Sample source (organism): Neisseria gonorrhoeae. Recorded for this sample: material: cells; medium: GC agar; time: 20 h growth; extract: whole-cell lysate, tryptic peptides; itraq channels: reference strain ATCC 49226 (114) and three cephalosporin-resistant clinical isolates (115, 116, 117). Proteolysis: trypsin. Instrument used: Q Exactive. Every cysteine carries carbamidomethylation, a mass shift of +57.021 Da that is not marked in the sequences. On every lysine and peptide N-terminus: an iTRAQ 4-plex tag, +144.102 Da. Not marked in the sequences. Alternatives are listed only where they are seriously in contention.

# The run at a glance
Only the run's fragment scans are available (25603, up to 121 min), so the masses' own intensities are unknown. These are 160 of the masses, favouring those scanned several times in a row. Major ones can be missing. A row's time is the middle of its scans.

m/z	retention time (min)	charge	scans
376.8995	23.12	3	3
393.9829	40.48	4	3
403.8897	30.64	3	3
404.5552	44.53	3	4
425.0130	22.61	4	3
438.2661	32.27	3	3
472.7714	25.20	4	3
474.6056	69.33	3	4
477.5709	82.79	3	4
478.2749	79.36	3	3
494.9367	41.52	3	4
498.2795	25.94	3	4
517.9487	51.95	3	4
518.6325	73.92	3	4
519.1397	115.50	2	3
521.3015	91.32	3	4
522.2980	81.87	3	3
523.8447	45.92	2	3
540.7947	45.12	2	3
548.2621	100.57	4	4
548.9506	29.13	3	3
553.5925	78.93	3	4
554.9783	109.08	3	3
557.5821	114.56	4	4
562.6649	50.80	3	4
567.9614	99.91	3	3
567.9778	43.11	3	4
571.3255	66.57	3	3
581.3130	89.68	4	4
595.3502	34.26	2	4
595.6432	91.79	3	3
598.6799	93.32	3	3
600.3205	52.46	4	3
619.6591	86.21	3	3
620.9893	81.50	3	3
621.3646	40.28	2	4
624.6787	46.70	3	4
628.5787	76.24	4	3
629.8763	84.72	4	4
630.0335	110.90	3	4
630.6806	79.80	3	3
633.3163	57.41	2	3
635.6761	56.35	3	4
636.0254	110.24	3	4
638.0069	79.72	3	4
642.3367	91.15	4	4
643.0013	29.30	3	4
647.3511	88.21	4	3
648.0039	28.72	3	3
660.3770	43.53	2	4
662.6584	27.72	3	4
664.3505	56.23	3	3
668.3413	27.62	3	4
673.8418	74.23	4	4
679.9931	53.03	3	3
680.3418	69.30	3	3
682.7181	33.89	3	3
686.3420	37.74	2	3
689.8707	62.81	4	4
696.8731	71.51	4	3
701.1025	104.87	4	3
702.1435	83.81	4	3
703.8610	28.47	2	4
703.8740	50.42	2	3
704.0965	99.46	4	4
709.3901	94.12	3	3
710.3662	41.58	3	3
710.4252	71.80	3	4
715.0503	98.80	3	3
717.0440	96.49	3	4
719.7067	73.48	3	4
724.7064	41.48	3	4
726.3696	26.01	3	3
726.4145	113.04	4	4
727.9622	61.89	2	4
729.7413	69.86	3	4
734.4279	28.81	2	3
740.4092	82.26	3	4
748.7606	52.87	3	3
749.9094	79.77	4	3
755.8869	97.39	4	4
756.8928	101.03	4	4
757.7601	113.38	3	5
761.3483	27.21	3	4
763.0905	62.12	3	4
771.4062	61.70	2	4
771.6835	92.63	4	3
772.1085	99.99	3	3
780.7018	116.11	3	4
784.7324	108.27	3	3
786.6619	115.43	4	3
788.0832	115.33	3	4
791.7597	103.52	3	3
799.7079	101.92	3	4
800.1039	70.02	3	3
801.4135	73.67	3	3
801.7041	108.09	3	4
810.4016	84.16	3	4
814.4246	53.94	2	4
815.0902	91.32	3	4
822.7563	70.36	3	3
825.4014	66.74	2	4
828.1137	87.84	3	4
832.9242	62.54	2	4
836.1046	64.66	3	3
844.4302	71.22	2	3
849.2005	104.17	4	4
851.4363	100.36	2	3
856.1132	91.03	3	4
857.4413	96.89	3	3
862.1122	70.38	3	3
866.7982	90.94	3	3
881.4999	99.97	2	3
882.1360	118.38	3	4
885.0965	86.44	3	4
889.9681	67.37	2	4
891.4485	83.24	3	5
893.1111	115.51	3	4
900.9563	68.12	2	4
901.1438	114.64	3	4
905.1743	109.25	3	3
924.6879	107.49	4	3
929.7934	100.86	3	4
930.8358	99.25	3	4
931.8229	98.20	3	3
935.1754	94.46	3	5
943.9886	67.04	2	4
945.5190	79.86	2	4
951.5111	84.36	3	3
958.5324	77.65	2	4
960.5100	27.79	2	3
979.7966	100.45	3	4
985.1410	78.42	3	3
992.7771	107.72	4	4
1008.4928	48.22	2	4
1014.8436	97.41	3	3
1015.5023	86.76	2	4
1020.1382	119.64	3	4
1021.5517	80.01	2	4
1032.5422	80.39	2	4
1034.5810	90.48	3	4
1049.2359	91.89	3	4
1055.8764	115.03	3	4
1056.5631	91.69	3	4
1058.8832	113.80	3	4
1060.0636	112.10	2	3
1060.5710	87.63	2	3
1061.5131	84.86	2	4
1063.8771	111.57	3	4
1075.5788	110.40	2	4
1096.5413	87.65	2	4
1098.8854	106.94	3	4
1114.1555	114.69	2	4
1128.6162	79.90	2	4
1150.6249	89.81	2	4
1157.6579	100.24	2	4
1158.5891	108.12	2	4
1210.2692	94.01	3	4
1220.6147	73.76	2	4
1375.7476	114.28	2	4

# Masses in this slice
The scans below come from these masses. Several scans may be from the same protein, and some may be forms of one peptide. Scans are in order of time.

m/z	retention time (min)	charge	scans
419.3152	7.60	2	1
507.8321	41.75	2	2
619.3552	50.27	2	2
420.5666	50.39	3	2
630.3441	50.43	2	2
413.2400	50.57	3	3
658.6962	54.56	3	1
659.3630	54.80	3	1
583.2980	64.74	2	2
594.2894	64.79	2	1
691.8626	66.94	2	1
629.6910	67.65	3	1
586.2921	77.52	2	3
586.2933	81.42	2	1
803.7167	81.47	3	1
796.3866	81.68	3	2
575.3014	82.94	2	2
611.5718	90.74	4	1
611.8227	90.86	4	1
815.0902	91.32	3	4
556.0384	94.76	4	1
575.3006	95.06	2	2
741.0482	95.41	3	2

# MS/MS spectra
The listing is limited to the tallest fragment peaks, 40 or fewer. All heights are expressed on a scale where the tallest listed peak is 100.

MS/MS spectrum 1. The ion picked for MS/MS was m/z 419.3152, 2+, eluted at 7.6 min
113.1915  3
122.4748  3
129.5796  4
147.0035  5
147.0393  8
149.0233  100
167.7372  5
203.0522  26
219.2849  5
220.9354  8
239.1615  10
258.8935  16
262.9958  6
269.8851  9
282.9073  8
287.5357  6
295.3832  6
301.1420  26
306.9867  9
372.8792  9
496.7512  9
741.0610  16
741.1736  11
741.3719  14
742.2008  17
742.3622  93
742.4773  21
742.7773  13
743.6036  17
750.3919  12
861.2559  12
Peak identities: nothing assigned
Top hit: not identified

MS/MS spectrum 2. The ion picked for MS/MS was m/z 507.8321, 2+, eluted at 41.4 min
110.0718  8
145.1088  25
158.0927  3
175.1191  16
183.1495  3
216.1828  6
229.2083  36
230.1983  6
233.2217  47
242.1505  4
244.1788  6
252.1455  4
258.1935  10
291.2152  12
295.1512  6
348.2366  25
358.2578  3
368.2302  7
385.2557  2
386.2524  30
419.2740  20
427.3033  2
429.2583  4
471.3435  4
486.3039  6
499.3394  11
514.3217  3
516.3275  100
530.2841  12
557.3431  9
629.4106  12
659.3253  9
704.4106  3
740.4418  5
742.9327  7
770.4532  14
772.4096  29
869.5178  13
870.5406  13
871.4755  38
Peak identities: 291.2152: y1; 348.2366: y2; 419.2740: y3; 516.3275: y4; 629.4106: y5; 258.1935: b1; 386.2524: b2; 499.3394: b3; 740.4418: y6-NH3; 230.1983: a1; 358.2578: a2; 471.3435: a3; 242.1505: internal QI; 145.1088: tag ion
Top hit: LQIPAGK
Posterior probability: 99%
Looks chimeric with: VLEAFHR, charge 2, m/z 508.29; its peaks: 175.1191: y1; 486.3039: b3; 530.2841: y4; 557.3431: b4; 659.3253: y5; 704.4106: b5; 772.4096: y6

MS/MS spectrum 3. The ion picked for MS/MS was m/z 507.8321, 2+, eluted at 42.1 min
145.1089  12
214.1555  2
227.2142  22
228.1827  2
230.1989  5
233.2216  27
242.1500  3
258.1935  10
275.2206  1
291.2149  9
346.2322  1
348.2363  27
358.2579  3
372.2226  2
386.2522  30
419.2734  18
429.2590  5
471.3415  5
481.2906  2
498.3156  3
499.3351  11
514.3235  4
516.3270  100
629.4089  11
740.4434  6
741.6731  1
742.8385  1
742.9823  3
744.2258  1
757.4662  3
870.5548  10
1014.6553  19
The same precursor as scan 2. Shared peaks include scan 2's b1, b2, b3, y1, y2, y3, y4 and y5.
Peak identities: 291.2149: y1; 348.2363: y2; 419.2734: y3; 516.3270: y4; 629.4089: y5; 757.4662: y6; 258.1935: b1; 386.2522: b2; 499.3351: b3; 498.3156: y4-H2O; 740.4434: y6-NH3; 230.1989: a1; 358.2579: a2; 471.3415: a3; 1014.6553: prec; 214.1555: internal QI-CO; 242.1500: internal QI; 145.1089: tag ion
Top hit: LQIPAGK
Posterior probability: 99%

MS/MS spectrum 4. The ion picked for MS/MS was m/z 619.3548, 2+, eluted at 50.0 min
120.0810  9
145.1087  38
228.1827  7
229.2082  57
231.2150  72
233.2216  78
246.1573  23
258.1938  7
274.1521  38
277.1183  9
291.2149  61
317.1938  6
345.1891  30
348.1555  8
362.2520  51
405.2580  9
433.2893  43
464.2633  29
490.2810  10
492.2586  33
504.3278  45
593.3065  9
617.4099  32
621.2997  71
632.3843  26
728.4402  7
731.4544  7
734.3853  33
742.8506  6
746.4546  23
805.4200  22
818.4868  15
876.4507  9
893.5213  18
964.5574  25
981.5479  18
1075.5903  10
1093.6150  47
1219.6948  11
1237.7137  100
Peak identities: 291.2149: y1; 362.2520: y2; 433.2893: y3; 504.3278: y4; 617.4099: y5; 746.4546: y6; 893.5213: y7; 964.5574: y8; 274.1521: b1; 345.1891: b2; 492.2586: b3; 621.2997: b4; 734.3853: b5; 805.4200: b6; 876.4507: b7; 728.4402: y6-H2O; 246.1573: a1; 317.1938: a2; 464.2633: a3; 593.3065: a4; 277.1183: internal FE; 348.1555: internal AFE; 120.0810: immonium F; 145.1087: tag ion
Top hit: EAFELAAAK
Posterior probability: 99%
Looks chimeric with: LYSVGGLNK, charge 2, m/z 619.87; its peaks: 405.2580: y2; 632.3843: y5; 731.4544: y6; 818.4868: y7; 981.5479: y8

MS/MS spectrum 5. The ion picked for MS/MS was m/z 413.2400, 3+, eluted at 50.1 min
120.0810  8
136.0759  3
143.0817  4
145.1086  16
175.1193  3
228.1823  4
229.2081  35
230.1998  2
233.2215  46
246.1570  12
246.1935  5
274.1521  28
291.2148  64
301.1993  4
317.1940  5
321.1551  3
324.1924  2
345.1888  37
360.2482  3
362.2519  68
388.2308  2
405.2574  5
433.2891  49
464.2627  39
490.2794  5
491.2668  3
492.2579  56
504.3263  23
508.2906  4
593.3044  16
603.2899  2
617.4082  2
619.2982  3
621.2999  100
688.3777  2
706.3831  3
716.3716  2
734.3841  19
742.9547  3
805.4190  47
The same neutral mass as scan 4, at another charge and at about the same time. Shared peaks include that scan's b4, b5, b6, y1, y2, y3, y4 and y5.
Peak identities: 291.2148: y1; 362.2519: y2; 433.2891: y3; 504.3263: y4; 617.4082: y5; 274.1521: b1; 345.1888: b2; 492.2579: b3; 621.2999: b4; 734.3841: b5; 805.4190: b6; 603.2899: b4-H2O; 716.3716: b5-H2O; 246.1570: a1; 317.1940: a2; 464.2627: a3; 593.3044: a4; 143.0817: internal AA; 120.0810: immonium F; 145.1086: tag ion
Top hit: EAFELAAAK
Posterior probability: 99%

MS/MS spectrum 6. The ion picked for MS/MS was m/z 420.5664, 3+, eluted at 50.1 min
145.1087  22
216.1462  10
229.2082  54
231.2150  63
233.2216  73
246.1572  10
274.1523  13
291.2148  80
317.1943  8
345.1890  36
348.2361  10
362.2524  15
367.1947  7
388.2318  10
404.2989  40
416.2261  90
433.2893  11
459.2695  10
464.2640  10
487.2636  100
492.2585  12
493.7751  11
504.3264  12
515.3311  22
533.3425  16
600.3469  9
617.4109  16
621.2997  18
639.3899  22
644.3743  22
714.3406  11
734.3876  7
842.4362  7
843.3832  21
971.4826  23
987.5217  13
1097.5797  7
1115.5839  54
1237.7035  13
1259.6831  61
Against scan 5, the neutral mass is about 21.98 Da heavier. Recurring here: that scan's b1, b2, b3, y1, y2, y3, y4 and y5.
Peak identities: 291.2148: y1; 362.2524: y2; 433.2893: y3; 504.3264: y4; 617.4109: y5; 493.7751: y8++; 274.1523: b1; 345.1890: b2; 492.2585: b3; 246.1572: a1; 317.1943: a2; 464.2640: a3; 1259.6831: prec; 145.1087: tag ion
Top hit: EAFELAAAK plus a sodium ion in place of a proton (+21.982 Da), site not determined
Posterior probability: 90%

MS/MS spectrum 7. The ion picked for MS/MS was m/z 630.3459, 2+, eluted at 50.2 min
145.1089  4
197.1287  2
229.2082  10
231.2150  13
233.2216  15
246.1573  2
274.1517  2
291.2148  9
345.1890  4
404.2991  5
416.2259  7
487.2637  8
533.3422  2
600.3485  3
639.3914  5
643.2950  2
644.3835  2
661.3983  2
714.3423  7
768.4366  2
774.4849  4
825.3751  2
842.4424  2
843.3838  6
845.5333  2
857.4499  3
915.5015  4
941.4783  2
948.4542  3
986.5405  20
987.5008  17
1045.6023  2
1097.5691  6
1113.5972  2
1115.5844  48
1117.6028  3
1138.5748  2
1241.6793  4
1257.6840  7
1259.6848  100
Peak identities: 291.2148: y1; 768.4366: y6; 915.5015: y7; 986.5405: y8; 274.1517: b1; 345.1890: b2; 246.1573: a1; 1259.6848: prec; 145.1089: tag ion
Top hit: EAFELAAAK and a sodium ion in place of a proton (+21.982 Da), position not fixed by the fragments
Posterior probability: 40%

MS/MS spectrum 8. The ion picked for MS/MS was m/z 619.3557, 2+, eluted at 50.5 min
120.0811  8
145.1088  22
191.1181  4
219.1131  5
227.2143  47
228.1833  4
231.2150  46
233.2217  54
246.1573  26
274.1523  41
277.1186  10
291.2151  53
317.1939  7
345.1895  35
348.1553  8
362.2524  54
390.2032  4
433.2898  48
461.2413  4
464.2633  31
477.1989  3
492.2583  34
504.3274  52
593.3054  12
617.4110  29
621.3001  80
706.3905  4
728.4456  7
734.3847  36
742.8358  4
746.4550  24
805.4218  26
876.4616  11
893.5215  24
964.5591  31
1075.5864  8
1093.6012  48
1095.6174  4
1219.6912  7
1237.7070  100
Same neutral mass as scan 5, at another charge and at about the same time. The peaks in common include that scan's b4, b5, b6, y1, y2, y3, y4 and y5.
Peak identities: 291.2151: y1; 362.2524: y2; 433.2898: y3; 504.3274: y4; 617.4110: y5; 746.4550: y6; 893.5215: y7; 964.5591: y8; 274.1523: b1; 345.1895: b2; 492.2583: b3; 621.3001: b4; 734.3847: b5; 805.4218: b6; 876.4616: b7; 728.4456: y6-H2O; 246.1573: a1; 317.1939: a2; 464.2633: a3; 593.3054: a4; 706.3905: a5; 1237.7070: prec; 191.1181: internal AF-CO; 219.1131: internal AF; 277.1186: internal FE; 348.1553: internal AFE; 390.2032: internal FEL; 461.2413: internal AFEL; 120.0811: immonium F; 145.1088: tag ion
Top hit: EAFELAAAK
Posterior probability: 99%

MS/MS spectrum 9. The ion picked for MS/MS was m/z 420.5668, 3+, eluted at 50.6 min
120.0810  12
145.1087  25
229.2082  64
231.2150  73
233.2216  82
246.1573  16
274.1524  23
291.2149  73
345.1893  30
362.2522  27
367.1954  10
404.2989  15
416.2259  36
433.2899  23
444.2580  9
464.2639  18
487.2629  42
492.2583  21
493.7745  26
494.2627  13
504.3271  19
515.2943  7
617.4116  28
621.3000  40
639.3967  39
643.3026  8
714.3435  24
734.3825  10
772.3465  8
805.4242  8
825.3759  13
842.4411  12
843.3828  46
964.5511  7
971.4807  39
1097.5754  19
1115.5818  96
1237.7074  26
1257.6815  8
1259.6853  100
Same precursor as scan 6. Shared peaks include scan 6's b2, b3, y1, y2, y3, y4, y5 and y8++.
Peak identities: 291.2149: y1; 362.2522: y2; 433.2899: y3; 504.3271: y4; 617.4116: y5; 493.7745: y8++; 274.1524: b1; 345.1893: b2; 492.2583: b3; 246.1573: a1; 464.2639: a3; 1259.6853: prec; 120.0810: immonium F; 145.1087: tag ion
Top hit: EAFELAAAK and a sodium ion in place of a proton (+21.982 Da), position not fixed by the fragments
Posterior probability: 90%

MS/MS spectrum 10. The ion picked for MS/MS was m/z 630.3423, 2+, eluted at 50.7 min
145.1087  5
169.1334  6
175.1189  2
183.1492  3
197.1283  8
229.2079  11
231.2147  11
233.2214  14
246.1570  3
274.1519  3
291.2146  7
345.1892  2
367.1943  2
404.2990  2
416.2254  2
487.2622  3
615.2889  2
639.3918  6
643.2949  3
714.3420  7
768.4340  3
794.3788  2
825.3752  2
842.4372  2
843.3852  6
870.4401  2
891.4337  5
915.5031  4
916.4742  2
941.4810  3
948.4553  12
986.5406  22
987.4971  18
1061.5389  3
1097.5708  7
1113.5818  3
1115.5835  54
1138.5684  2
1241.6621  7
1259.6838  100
Peak identities: 291.2146: y1; 768.4340: y6; 915.5031: y7; 986.5406: y8; 274.1519: b1; 345.1892: b2; 246.1570: a1; 1259.6838: prec; 145.1087: tag ion
Top hit: EAFELAAAK with a sodium ion in place of a proton (+21.982 Da); the site is not settled
Posterior probability: 40%

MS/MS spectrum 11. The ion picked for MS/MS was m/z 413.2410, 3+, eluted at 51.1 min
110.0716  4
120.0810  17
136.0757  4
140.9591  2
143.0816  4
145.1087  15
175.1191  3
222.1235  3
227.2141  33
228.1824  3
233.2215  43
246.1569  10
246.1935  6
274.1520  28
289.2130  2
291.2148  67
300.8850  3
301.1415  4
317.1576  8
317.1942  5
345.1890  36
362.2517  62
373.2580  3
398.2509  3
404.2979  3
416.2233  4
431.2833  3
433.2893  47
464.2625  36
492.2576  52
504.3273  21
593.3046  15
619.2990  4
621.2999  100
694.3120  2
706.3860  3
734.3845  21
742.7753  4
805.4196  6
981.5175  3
The same precursor as scan 5. The peaks in common include scan 5's b3, b4, b5, b6, y1, y2, y3 and y4.
Peak identities: 291.2148: y1; 362.2517: y2; 433.2893: y3; 504.3273: y4; 274.1520: b1; 345.1890: b2; 492.2576: b3; 621.2999: b4; 734.3845: b5; 805.4196: b6; 246.1569: a1; 317.1942: a2; 464.2625: a3; 593.3046: a4; 706.3860: a5; 143.0816: internal AA; 120.0810: immonium F; 145.1087: tag ion
Top hit: EAFELAAAK
Posterior probability: 99%

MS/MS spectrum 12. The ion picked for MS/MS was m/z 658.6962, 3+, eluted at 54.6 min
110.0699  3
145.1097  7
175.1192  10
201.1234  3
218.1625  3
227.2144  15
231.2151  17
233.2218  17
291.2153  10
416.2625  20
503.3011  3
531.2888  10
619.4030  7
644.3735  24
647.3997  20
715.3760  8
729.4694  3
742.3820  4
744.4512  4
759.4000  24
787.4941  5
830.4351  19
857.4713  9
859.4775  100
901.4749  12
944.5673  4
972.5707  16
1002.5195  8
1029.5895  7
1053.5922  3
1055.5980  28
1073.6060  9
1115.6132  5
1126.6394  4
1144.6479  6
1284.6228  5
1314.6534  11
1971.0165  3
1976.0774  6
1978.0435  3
Peak identities: 175.1192: y1; 416.2625: y4; 531.2888: y5; 644.3735: y6; 759.4000: y7; 830.4351: y8; 901.4749: y9; 1002.5195: y10; 1115.6132: y11; 647.3997: b3; 744.4512: b4; 859.4775: b5; 972.5707: b6; 1073.6060: b7; 1144.6479: b8; 1055.5980: b7-H2O; 1126.6394: b8-H2O; 218.1625: a1; 619.4030: a3; 944.5673: a6; 145.1097: tag ion
Top hit: TKEPDLTAADLDAAVR
Posterior probability: 99%

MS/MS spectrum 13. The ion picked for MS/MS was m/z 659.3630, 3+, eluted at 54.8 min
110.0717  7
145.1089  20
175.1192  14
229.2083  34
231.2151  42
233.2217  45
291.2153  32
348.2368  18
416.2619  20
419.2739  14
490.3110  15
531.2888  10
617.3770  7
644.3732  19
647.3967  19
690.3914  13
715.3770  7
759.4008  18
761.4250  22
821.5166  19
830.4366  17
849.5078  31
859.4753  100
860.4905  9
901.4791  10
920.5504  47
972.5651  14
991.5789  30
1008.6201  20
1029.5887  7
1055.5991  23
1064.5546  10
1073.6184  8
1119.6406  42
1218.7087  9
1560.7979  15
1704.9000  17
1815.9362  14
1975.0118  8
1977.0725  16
Peak identities: 175.1192: y1; 416.2619: y4; 531.2888: y5; 644.3732: y6; 759.4008: y7; 830.4366: y8; 901.4791: y9; 647.3967: b3; 859.4753: b5; 972.5651: b6; 1073.6184: b7; 1055.5991: b7-H2O; 145.1089: tag ion
Top hit: TKEPDLTAADLDAAVR at M+2
Posterior probability: 99%

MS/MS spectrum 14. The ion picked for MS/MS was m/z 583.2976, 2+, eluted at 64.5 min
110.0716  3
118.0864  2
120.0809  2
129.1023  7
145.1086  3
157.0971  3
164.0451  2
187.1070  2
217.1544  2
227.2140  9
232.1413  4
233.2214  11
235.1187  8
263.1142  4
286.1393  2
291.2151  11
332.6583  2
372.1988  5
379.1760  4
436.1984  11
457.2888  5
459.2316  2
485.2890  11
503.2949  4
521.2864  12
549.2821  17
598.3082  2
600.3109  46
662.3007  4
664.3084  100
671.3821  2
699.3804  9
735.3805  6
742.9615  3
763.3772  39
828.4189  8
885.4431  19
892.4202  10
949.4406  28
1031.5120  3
Peak identities: 118.0864: y1; 217.1544: y2; 232.1413: b1; 379.1760: b2; 436.1984: b3; 549.2821: b4; 664.3084: b5; 763.3772: b6; 892.4202: b7; 949.4406: b8; 372.1988: b3-CH4SO; 600.3109: b5-CH4SO; 699.3804: b6-CH4SO; 828.4189: b7-CH4SO; 885.4431: b8-CH4SO; 521.2864: a4; 735.3805: a6; 129.1023: internal GV-CO; 157.0971: internal GV; 286.1393: internal GLD; 145.1086: tag ion
Top hit: SM[Oxidation]GLDVEGVV
Posterior probability: 99%

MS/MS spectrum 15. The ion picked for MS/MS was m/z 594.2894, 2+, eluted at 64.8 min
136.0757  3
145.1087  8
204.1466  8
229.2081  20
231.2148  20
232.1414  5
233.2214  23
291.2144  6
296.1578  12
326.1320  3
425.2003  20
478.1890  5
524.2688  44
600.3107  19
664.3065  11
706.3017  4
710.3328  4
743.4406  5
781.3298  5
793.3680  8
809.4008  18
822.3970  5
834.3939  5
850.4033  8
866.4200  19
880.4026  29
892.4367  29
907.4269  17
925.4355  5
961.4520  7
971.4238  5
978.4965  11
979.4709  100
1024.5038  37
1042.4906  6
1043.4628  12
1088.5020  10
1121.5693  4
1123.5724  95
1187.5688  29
Peak identities: nothing assigned
Top hit: unidentified

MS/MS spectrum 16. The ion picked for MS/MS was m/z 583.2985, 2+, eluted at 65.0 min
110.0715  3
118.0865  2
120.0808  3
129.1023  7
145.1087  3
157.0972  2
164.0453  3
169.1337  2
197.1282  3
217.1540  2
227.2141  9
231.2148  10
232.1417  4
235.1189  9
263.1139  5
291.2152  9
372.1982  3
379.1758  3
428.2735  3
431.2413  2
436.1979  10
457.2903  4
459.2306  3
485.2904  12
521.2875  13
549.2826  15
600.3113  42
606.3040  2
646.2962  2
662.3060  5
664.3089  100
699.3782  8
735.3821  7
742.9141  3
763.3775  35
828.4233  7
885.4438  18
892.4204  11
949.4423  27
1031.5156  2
The same precursor as scan 14. The peaks in common include scan 14's b3, b4, b5, b6, b7, b8, y1 and y2.
Peak identities: 118.0865: y1; 217.1540: y2; 232.1417: b1; 379.1758: b2; 436.1979: b3; 549.2826: b4; 664.3089: b5; 763.3775: b6; 892.4204: b7; 949.4423: b8; 372.1982: b3-CH4SO; 600.3113: b5-CH4SO; 646.2962: b5-H2O; 699.3782: b6-CH4SO; 828.4233: b7-CH4SO; 885.4438: b8-CH4SO; 521.2875: a4; 735.3821: a6; 129.1023: internal GV-CO; 157.0972: internal GV; 145.1087: tag ion
Top hit: SM[Oxidation]GLDVEGVV
Posterior probability: 99%

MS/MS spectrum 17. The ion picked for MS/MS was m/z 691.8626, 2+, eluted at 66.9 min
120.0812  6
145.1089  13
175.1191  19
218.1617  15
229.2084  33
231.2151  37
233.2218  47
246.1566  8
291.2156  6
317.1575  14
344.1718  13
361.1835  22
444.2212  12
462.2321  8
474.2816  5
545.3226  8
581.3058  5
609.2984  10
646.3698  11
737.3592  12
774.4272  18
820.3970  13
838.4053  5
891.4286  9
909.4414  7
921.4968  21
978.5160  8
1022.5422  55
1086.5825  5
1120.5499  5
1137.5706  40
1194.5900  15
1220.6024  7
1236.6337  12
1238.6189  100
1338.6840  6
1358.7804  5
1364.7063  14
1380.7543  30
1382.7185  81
Peak identities: 175.1191: y1; 474.2816: y3; 545.3226: y4; 646.3698: y5; 774.4272: y6; 921.4968: y7; 1137.5706: y9; 246.1566: b1; 361.1835: b2; 462.2321: b3; 609.2984: b4; 737.3592: b5; 838.4053: b6; 909.4414: b7; 1022.5422: b8; 344.1718: y2-NH3; 1120.5499: y9-NH3; 444.2212: b3-H2O; 820.3970: b6-H2O; 891.4286: b7-H2O; 218.1617: a1; 581.3058: a4; 1382.7185: prec; 120.0812: immonium F; 145.1089: tag ion
Top hit: TDTFQTALWR
Posterior probability: 99%

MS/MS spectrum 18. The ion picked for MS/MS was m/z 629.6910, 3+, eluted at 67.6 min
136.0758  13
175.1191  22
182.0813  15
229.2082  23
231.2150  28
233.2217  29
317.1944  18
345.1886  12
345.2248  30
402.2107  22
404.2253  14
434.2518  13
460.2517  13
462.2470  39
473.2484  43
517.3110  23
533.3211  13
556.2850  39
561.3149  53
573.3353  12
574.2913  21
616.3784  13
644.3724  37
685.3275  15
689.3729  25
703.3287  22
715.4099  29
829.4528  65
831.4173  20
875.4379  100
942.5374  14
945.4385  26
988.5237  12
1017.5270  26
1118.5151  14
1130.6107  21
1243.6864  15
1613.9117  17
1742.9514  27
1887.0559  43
Peak identities: 175.1191: y1; 644.3724: y5; 1613.9117: y14; 1017.5270: b8; 1130.6107: b9; 1243.6864: b10; 1887.0559: prec; 136.0758: immonium Y
Top hit: EGYRPNVGIILINER
Posterior probability: 90%
Looks chimeric with: EAGATEQNINAAIDAVR, charge 3, m/z 629.66; its peaks: 345.1886: b2; 345.2248: y3; 402.2107: b3; 460.2517: y4; 473.2484: b4; 573.3353: y5; 574.2913: b5; 715.4099: y7; 829.4528: y8; 942.5374: y9; 945.4385: b8

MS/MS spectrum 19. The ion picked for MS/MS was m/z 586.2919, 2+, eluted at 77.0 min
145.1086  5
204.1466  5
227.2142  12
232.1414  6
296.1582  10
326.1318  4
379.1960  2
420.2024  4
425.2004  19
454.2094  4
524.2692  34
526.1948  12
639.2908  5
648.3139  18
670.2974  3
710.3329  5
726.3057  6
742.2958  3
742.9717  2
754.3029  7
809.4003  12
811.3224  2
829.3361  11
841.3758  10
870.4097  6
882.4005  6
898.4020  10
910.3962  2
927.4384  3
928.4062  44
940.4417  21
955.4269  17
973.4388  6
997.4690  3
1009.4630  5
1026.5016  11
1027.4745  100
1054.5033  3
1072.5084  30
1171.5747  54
Relative to scan 16, the neutral mass is about 5.99 Da heavier. Shared peaks include scan 16's b1. Shifted by that mass: scan 16's b7 to 898.4020, b8 to 955.4269.
Peak identities: 425.2004: y4; 524.2692: y5; 639.2908: y6; 809.4003: y8; 940.4417: y9; 232.1414: b1; 420.2024: b3; 648.3139: b5; 898.4020: b7; 955.4269: b8; 1054.5033: b9; 204.1466: a1; 870.4097: a7; 927.4384: a8; 1026.5016: a9; 1171.5747: prec; 145.1086: tag ion
Top hit: SMGLDVEGVV plus a sodium ion in place of a proton (+21.982 Da), site not determined
Posterior probability: 90%

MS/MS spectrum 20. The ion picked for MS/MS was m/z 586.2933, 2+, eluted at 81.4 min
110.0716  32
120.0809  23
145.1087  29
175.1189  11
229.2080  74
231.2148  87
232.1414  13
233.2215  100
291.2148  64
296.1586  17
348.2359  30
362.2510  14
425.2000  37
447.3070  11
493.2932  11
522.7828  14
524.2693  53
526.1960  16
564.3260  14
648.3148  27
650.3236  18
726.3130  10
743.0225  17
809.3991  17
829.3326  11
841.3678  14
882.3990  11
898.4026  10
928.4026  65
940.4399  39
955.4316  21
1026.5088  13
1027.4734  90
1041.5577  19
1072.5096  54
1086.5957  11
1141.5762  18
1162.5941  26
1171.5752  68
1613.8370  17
Same precursor as scan 19, but 4 min later. Recurring here: scan 19's b1, b5, b7, b8, y4, y5, y8 and y9.
Peak identities: 425.2000: y4; 524.2693: y5; 809.3991: y8; 940.4399: y9; 232.1414: b1; 648.3148: b5; 898.4026: b7; 955.4316: b8; 1171.5752: prec; 145.1087: tag ion
Top hit: SMGLDVEGVV plus a sodium ion in place of a proton (+21.982 Da), site not determined
Posterior probability: 90%

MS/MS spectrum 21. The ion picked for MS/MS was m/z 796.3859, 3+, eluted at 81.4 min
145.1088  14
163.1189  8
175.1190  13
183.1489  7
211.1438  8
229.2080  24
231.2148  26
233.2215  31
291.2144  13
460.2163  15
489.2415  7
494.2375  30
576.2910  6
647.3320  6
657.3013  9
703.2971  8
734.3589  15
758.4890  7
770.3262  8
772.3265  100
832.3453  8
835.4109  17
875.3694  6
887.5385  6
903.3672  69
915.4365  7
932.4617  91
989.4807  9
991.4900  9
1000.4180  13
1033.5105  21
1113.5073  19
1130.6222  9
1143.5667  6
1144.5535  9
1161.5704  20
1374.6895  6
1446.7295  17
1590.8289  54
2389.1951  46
Peak identities: 175.1190: y1; 576.2910: y4; 647.3320: y5; 734.3589: y6; 835.4109: y7; 932.4617: y8; 1033.5105: y9; 1161.5704: y10; 494.2375: b3; 657.3013: b4; 772.3265: b5; 903.3672: b6; 1000.4180: b7; 1113.5073: b8; 915.4365: y8-NH3; 1143.5667: y10-H2O; 875.3694: a6; 183.1489: internal PL-CO; 211.1438: internal PL; 145.1088: tag ion
Top hit: SFDYDMPLIQTPTSACQIR
Posterior probability: 99%
Looks chimeric with: AEDAGDEPLLLFR, charge 2, m/z 795.42; its peaks: 460.2163: b3; 703.2971: b6; 758.4890: y6; 832.3453: b7; 887.5385: y7; 1130.6222: y10; 1374.6895: y12

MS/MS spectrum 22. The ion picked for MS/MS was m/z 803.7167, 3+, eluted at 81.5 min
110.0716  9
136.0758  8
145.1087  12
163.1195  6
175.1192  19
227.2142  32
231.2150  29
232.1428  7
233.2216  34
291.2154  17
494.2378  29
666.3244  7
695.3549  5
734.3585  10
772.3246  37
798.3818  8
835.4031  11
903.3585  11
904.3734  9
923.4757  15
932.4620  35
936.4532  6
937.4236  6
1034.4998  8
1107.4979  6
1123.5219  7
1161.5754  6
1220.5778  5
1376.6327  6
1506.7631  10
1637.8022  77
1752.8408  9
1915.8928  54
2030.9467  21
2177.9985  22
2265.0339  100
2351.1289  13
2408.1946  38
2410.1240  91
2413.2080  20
Peak identities: nothing assigned
Top hit: none found

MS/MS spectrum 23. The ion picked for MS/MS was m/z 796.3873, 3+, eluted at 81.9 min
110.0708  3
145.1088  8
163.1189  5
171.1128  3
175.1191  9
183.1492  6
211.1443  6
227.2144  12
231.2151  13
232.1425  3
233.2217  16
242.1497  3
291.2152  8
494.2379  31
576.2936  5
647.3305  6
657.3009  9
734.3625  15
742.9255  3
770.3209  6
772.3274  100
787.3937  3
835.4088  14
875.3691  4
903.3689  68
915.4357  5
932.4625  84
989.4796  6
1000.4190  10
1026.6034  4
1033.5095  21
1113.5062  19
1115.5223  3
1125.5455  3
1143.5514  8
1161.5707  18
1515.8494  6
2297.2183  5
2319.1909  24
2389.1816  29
The same precursor as scan 21. The peaks in common include that scan's y1, y4, y5, y6, y7, y8, y9 and y10.
Peak identities: 175.1191: y1; 576.2936: y4; 647.3305: y5; 734.3625: y6; 835.4088: y7; 932.4625: y8; 1033.5095: y9; 1161.5707: y10; 232.1425: b1; 494.2379: b3; 657.3009: b4; 772.3274: b5; 903.3689: b6; 1000.4190: b7; 1113.5062: b8; 915.4357: y8-NH3; 1143.5514: y10-H2O; 875.3691: a6; 183.1492: internal PL-CO; 211.1443: internal PL; 242.1497: internal IQ; 145.1088: tag ion
Top hit: SFDYDMPLIQTPTSACQIR
Posterior probability: 99%

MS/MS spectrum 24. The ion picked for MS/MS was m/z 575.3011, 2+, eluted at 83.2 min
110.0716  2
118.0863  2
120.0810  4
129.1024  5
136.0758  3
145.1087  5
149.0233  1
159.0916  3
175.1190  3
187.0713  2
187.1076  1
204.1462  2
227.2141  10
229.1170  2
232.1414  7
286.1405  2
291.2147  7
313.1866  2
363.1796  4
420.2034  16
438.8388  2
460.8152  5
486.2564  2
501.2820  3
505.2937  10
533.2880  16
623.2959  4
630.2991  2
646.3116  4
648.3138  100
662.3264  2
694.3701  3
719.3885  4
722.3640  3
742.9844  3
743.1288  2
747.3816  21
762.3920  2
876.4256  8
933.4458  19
Relative to scan 14, this peptide measures about 15.99 Da lighter. Shared peaks include scan 14's b1 and y1. Moved by the same mass: that scan's b2 to 363.1796, b3 to 420.2034, b4 to 533.2880, b5 to 648.3138, b6 to 747.3816.
Peak identities: 118.0863: y1; 232.1414: b1; 363.1796: b2; 420.2034: b3; 533.2880: b4; 648.3138: b5; 747.3816: b6; 876.4256: b7; 933.4458: b8; 630.2991: b5-H2O; 204.1462: a1; 505.2937: a4; 719.3885: a6; 187.0713: internal EG; 229.1170: internal LD; 286.1405: internal GLD; 145.1087: tag ion
Top hit: SMGLDVEGVV
Posterior probability: 99%

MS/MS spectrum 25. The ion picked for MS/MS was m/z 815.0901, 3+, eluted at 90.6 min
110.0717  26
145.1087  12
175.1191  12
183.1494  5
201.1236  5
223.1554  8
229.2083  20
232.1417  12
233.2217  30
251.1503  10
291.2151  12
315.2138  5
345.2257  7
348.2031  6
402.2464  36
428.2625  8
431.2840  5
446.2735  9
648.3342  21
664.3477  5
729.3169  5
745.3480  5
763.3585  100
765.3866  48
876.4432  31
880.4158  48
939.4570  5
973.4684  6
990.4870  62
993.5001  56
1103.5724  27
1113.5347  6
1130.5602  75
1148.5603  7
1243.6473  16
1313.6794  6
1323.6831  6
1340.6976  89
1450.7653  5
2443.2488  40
Peak identities: 175.1191: y1; 402.2464: y3; 664.3477: y5; 765.3866: y6; 880.4158: y7; 993.5001: y8; 1130.5602: y9; 1243.6473: y10; 1340.6976: y11; 232.1417: b1; 345.2257: b2; 446.2735: b3; 648.3342: b5; 763.3585: b6; 876.4432: b7; 990.4870: b8; 1103.5724: b9; 1450.7653: b12; 1113.5347: y9-NH3; 428.2625: b3-H2O; 745.3480: b6-H2O; 973.4684: b8-NH3; 2443.2488: prec; 223.1554: internal IH-CO; 251.1503: internal IH; 348.2031: internal PIH; 110.0717: immonium H; 145.1087: tag ion
Top hit: SLTSDDINLPIHLDTFDLNR
Posterior probability: 99%

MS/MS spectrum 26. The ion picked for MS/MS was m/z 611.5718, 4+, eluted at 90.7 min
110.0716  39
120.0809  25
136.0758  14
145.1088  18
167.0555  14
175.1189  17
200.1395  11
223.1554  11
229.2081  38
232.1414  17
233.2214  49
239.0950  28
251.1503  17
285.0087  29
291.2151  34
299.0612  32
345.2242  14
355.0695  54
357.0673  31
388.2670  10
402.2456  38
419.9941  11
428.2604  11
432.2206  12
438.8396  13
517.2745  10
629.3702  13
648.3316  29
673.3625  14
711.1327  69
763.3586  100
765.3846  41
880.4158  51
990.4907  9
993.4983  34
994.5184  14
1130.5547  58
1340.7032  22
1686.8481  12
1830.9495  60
The same neutral mass as scan 25, at another charge and at about the same time. Recurring here: that scan's b8, y1, y3, y6, y7, y8, y9 and y11.
Peak identities: 175.1189: y1; 402.2456: y3; 517.2745: y4; 765.3846: y6; 880.4158: y7; 993.4983: y8; 1130.5547: y9; 1340.7032: y11; 232.1414: b1; 345.2242: b2; 648.3316: b5; 763.3586: b6; 990.4907: b8; 428.2604: b3-H2O; 223.1554: internal IH-CO; 251.1503: internal IH; 110.0716: immonium H; 120.0809: immonium F; 145.1088: tag ion
Top hit: SLTSDDINLPIHLDTFDLNR
Posterior probability: 99%

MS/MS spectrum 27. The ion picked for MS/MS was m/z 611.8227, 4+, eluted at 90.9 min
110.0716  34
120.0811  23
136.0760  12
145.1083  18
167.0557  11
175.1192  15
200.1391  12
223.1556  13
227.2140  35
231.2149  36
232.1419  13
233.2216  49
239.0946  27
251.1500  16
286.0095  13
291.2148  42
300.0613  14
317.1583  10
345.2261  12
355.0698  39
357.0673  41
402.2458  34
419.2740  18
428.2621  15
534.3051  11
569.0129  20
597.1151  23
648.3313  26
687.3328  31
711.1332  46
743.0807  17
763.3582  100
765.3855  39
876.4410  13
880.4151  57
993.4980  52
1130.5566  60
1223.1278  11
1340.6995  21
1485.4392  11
Peak identities: 175.1192: y1; 402.2458: y3; 765.3855: y6; 880.4151: y7; 993.4980: y8; 1130.5566: y9; 1340.6995: y11; 232.1419: b1; 345.2261: b2; 648.3313: b5; 763.3582: b6; 876.4410: b7; 428.2621: b3-H2O; 223.1556: internal IH-CO; 251.1500: internal IH; 110.0716: immonium H; 120.0811: immonium F; 145.1083: tag ion
Top hit: SLTSDDINLPIHLDTFDLNR at M+1
Posterior probability: 98%

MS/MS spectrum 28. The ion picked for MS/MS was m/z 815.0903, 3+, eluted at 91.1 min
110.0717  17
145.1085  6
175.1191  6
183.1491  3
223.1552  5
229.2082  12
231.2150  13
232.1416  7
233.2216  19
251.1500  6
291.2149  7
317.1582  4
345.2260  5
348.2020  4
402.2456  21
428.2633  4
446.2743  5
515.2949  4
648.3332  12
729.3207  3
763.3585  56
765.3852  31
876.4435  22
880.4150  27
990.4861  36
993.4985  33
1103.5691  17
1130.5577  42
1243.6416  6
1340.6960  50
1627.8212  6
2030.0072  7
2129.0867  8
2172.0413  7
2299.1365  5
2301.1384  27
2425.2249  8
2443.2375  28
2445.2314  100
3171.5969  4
Same precursor as scan 25. Shared peaks include that scan's y1, y3, y6, y7, y8, y9, y10 and y11.
Peak identities: 175.1191: y1; 402.2456: y3; 765.3852: y6; 880.4150: y7; 993.4985: y8; 1130.5577: y9; 1243.6416: y10; 1340.6960: y11; 232.1416: b1; 345.2260: b2; 446.2743: b3; 648.3332: b5; 763.3585: b6; 876.4435: b7; 990.4861: b8; 1103.5691: b9; 428.2633: b3-H2O; 515.2949: b4-H2O; 223.1552: internal IH-CO; 251.1500: internal IH; 348.2020: internal PIH; 110.0717: immonium H; 145.1085: tag ion
Top hit: SLTSDDINLPIHLDTFDLNR
Posterior probability: 99%

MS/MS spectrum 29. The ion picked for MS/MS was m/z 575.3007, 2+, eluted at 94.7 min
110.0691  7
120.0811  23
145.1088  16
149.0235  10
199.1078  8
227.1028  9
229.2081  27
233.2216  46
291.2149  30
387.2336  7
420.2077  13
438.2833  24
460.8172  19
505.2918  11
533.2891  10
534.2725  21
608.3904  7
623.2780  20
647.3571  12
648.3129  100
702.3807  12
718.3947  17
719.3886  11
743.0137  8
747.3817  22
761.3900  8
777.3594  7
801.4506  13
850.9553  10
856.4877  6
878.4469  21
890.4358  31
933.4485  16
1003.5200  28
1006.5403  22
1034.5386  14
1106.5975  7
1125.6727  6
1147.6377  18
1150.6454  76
The same precursor as scan 24, but 11 min later. Recurring here: that scan's b3, b4, b5, b6 and b8.
Peak identities: 420.2077: b3; 533.2891: b4; 648.3129: b5; 747.3817: b6; 933.4485: b8; 505.2918: a4; 719.3886: a6; 145.1088: tag ion
Top hit: SMGLDVEGVV
Posterior probability: 99%

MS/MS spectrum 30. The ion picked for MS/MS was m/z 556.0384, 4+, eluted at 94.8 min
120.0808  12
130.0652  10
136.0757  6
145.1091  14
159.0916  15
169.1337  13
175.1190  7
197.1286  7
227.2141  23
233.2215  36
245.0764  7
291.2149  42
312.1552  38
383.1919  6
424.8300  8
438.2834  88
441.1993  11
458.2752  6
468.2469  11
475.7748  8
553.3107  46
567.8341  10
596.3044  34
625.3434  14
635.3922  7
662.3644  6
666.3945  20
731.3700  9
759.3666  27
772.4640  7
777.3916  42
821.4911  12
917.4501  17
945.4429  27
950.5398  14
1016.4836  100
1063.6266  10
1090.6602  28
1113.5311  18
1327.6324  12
Peak identities: 291.2149: y1; 438.2834: y2; 553.3107: y3; 666.3945: y4; 468.2469: b2; 596.3044: b3; 759.3666: b4; 945.4429: b5; 1016.4836: b6; 1113.5311: b7; 1327.6324: b9; 731.3700: a4; 917.4501: a5; 169.1337: internal PV-CO; 197.1286: internal PV; 245.0764: internal DE; 312.1552: internal PVD; 383.1919: internal APVD; 441.1993: internal PVDE; 120.0808: immonium F; 136.0757: immonium Y; 159.0916: immonium W; 145.1091: tag ion
Top hit: WHQYWAPVDEVIDFK
Posterior probability: 99%

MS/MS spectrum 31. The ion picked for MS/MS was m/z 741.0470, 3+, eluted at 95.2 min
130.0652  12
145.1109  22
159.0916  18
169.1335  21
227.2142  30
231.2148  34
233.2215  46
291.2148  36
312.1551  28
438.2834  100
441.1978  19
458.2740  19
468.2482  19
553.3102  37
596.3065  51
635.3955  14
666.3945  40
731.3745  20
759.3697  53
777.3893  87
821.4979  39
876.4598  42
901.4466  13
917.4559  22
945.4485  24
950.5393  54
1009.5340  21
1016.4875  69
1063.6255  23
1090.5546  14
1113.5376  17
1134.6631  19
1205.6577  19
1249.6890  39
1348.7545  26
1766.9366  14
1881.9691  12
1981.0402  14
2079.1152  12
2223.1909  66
The same neutral mass as scan 30, at another charge and at about the same time. Shared peaks include scan 30's b4, b5, b6, b7, y1, y2, y3 and y4.
Peak identities: 291.2148: y1; 438.2834: y2; 553.3102: y3; 666.3945: y4; 1009.5340: y7; 1205.6577: y9; 468.2482: b2; 596.3065: b3; 759.3697: b4; 945.4485: b5; 1016.4875: b6; 1113.5376: b7; 731.3745: a4; 917.4559: a5; 312.1551: internal PVD; 441.1978: internal PVDE; 159.0916: immonium W; 145.1109: tag ion
Top hit: WHQYWAPVDEVIDFK
Posterior probability: 99%

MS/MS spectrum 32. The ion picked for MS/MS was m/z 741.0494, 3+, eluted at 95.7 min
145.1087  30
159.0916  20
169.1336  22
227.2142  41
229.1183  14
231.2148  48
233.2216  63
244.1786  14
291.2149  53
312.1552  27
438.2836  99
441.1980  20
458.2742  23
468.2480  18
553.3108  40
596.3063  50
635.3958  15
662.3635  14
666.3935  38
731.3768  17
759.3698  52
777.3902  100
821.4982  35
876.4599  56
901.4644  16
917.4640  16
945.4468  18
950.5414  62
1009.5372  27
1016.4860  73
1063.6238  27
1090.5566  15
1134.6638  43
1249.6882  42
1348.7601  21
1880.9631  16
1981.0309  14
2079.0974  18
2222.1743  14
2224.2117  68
The same neutral mass as scan 30, in a different charge state. The peaks in common include scan 30's b3, b4, b5, b6, y1, y2, y3 and y4.
Peak identities: 291.2149: y1; 438.2836: y2; 553.3108: y3; 666.3935: y4; 1009.5372: y7; 468.2480: b2; 596.3063: b3; 759.3698: b4; 945.4468: b5; 1016.4860: b6; 731.3768: a4; 312.1552: internal PVD; 441.1980: internal PVDE; 159.0916: immonium W; 145.1087: tag ion
Top hit: WHQYWAPVDEVIDFK
Posterior probability: 99%

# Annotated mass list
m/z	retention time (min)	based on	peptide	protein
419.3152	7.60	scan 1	unassigned	-
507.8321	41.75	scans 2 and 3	LQIPAGK	rplK
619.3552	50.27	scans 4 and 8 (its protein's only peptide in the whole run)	EAFELAAAK	rplP (rests on one peptide)
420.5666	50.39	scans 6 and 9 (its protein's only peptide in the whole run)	EAFELAAAK with a sodium ion in place of a proton (+21.982 Da); the site is not settled	rplP (rests on one peptide)
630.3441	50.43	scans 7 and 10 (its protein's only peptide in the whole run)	EAFELAAAK, carrying a sodium ion in place of a proton (+21.982 Da) at an undetermined site (only a guess)	rplP, if the peptide is right (rests on one peptide)
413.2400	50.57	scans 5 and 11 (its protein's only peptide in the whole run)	EAFELAAAK	rplP (rests on one peptide)
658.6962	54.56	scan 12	TKEPDLTAADLDAAVR	rplK
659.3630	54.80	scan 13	TKEPDLTAADLDAAVR at M+2	rplK
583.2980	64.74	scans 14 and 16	SM[Oxidation]GLDVEGVV	rplK
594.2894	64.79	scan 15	unassigned	-
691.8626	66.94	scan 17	TDTFQTALWR	yeeZ
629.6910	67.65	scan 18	EGYRPNVGIILINER	rppH
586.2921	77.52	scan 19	SMGLDVEGVV with a sodium ion in place of a proton (+21.982 Da); the site is not settled	rplK
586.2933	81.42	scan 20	SMGLDVEGVV with a sodium ion in place of a proton (+21.982 Da); the site is not settled	rplK
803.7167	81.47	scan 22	unassigned	-
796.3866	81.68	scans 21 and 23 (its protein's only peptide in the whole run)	SFDYDMPLIQTPTSACQIR	nadA (rests on one peptide)
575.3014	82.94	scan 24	SMGLDVEGVV	rplK
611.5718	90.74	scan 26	SLTSDDINLPIHLDTFDLNR	yeeZ
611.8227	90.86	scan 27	SLTSDDINLPIHLDTFDLNR at M+1	yeeZ
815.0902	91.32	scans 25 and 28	SLTSDDINLPIHLDTFDLNR	yeeZ
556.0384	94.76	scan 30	WHQYWAPVDEVIDFK	rppH
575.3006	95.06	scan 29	SMGLDVEGVV	rplK
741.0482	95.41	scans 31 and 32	WHQYWAPVDEVIDFK	rppH

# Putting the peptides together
- Scans 2, 3, 12, 13, 14, 16, 19, 20, 24 and 29: 3 peptides of Large ribosomal subunit protein uL11 (rplK, Q5F5R1). These scans cover residues 11-17, 112-127 and 135-144 of its 144 residues.
- Scans 17, 25, 26, 27 and 28: 2 peptides of NAD-dependent epimerase/dehydratase domain-containing protein (yeeZ, A0AB74E8E6). These scans cover residues 38-67 of its 258 residues.
- Scans 18, 30, 31 and 32: 2 peptides of RNA pyrophosphohydrolase (rppH, Q5F753). These scans cover residues 5-19 and 126-140 of its 174 residues.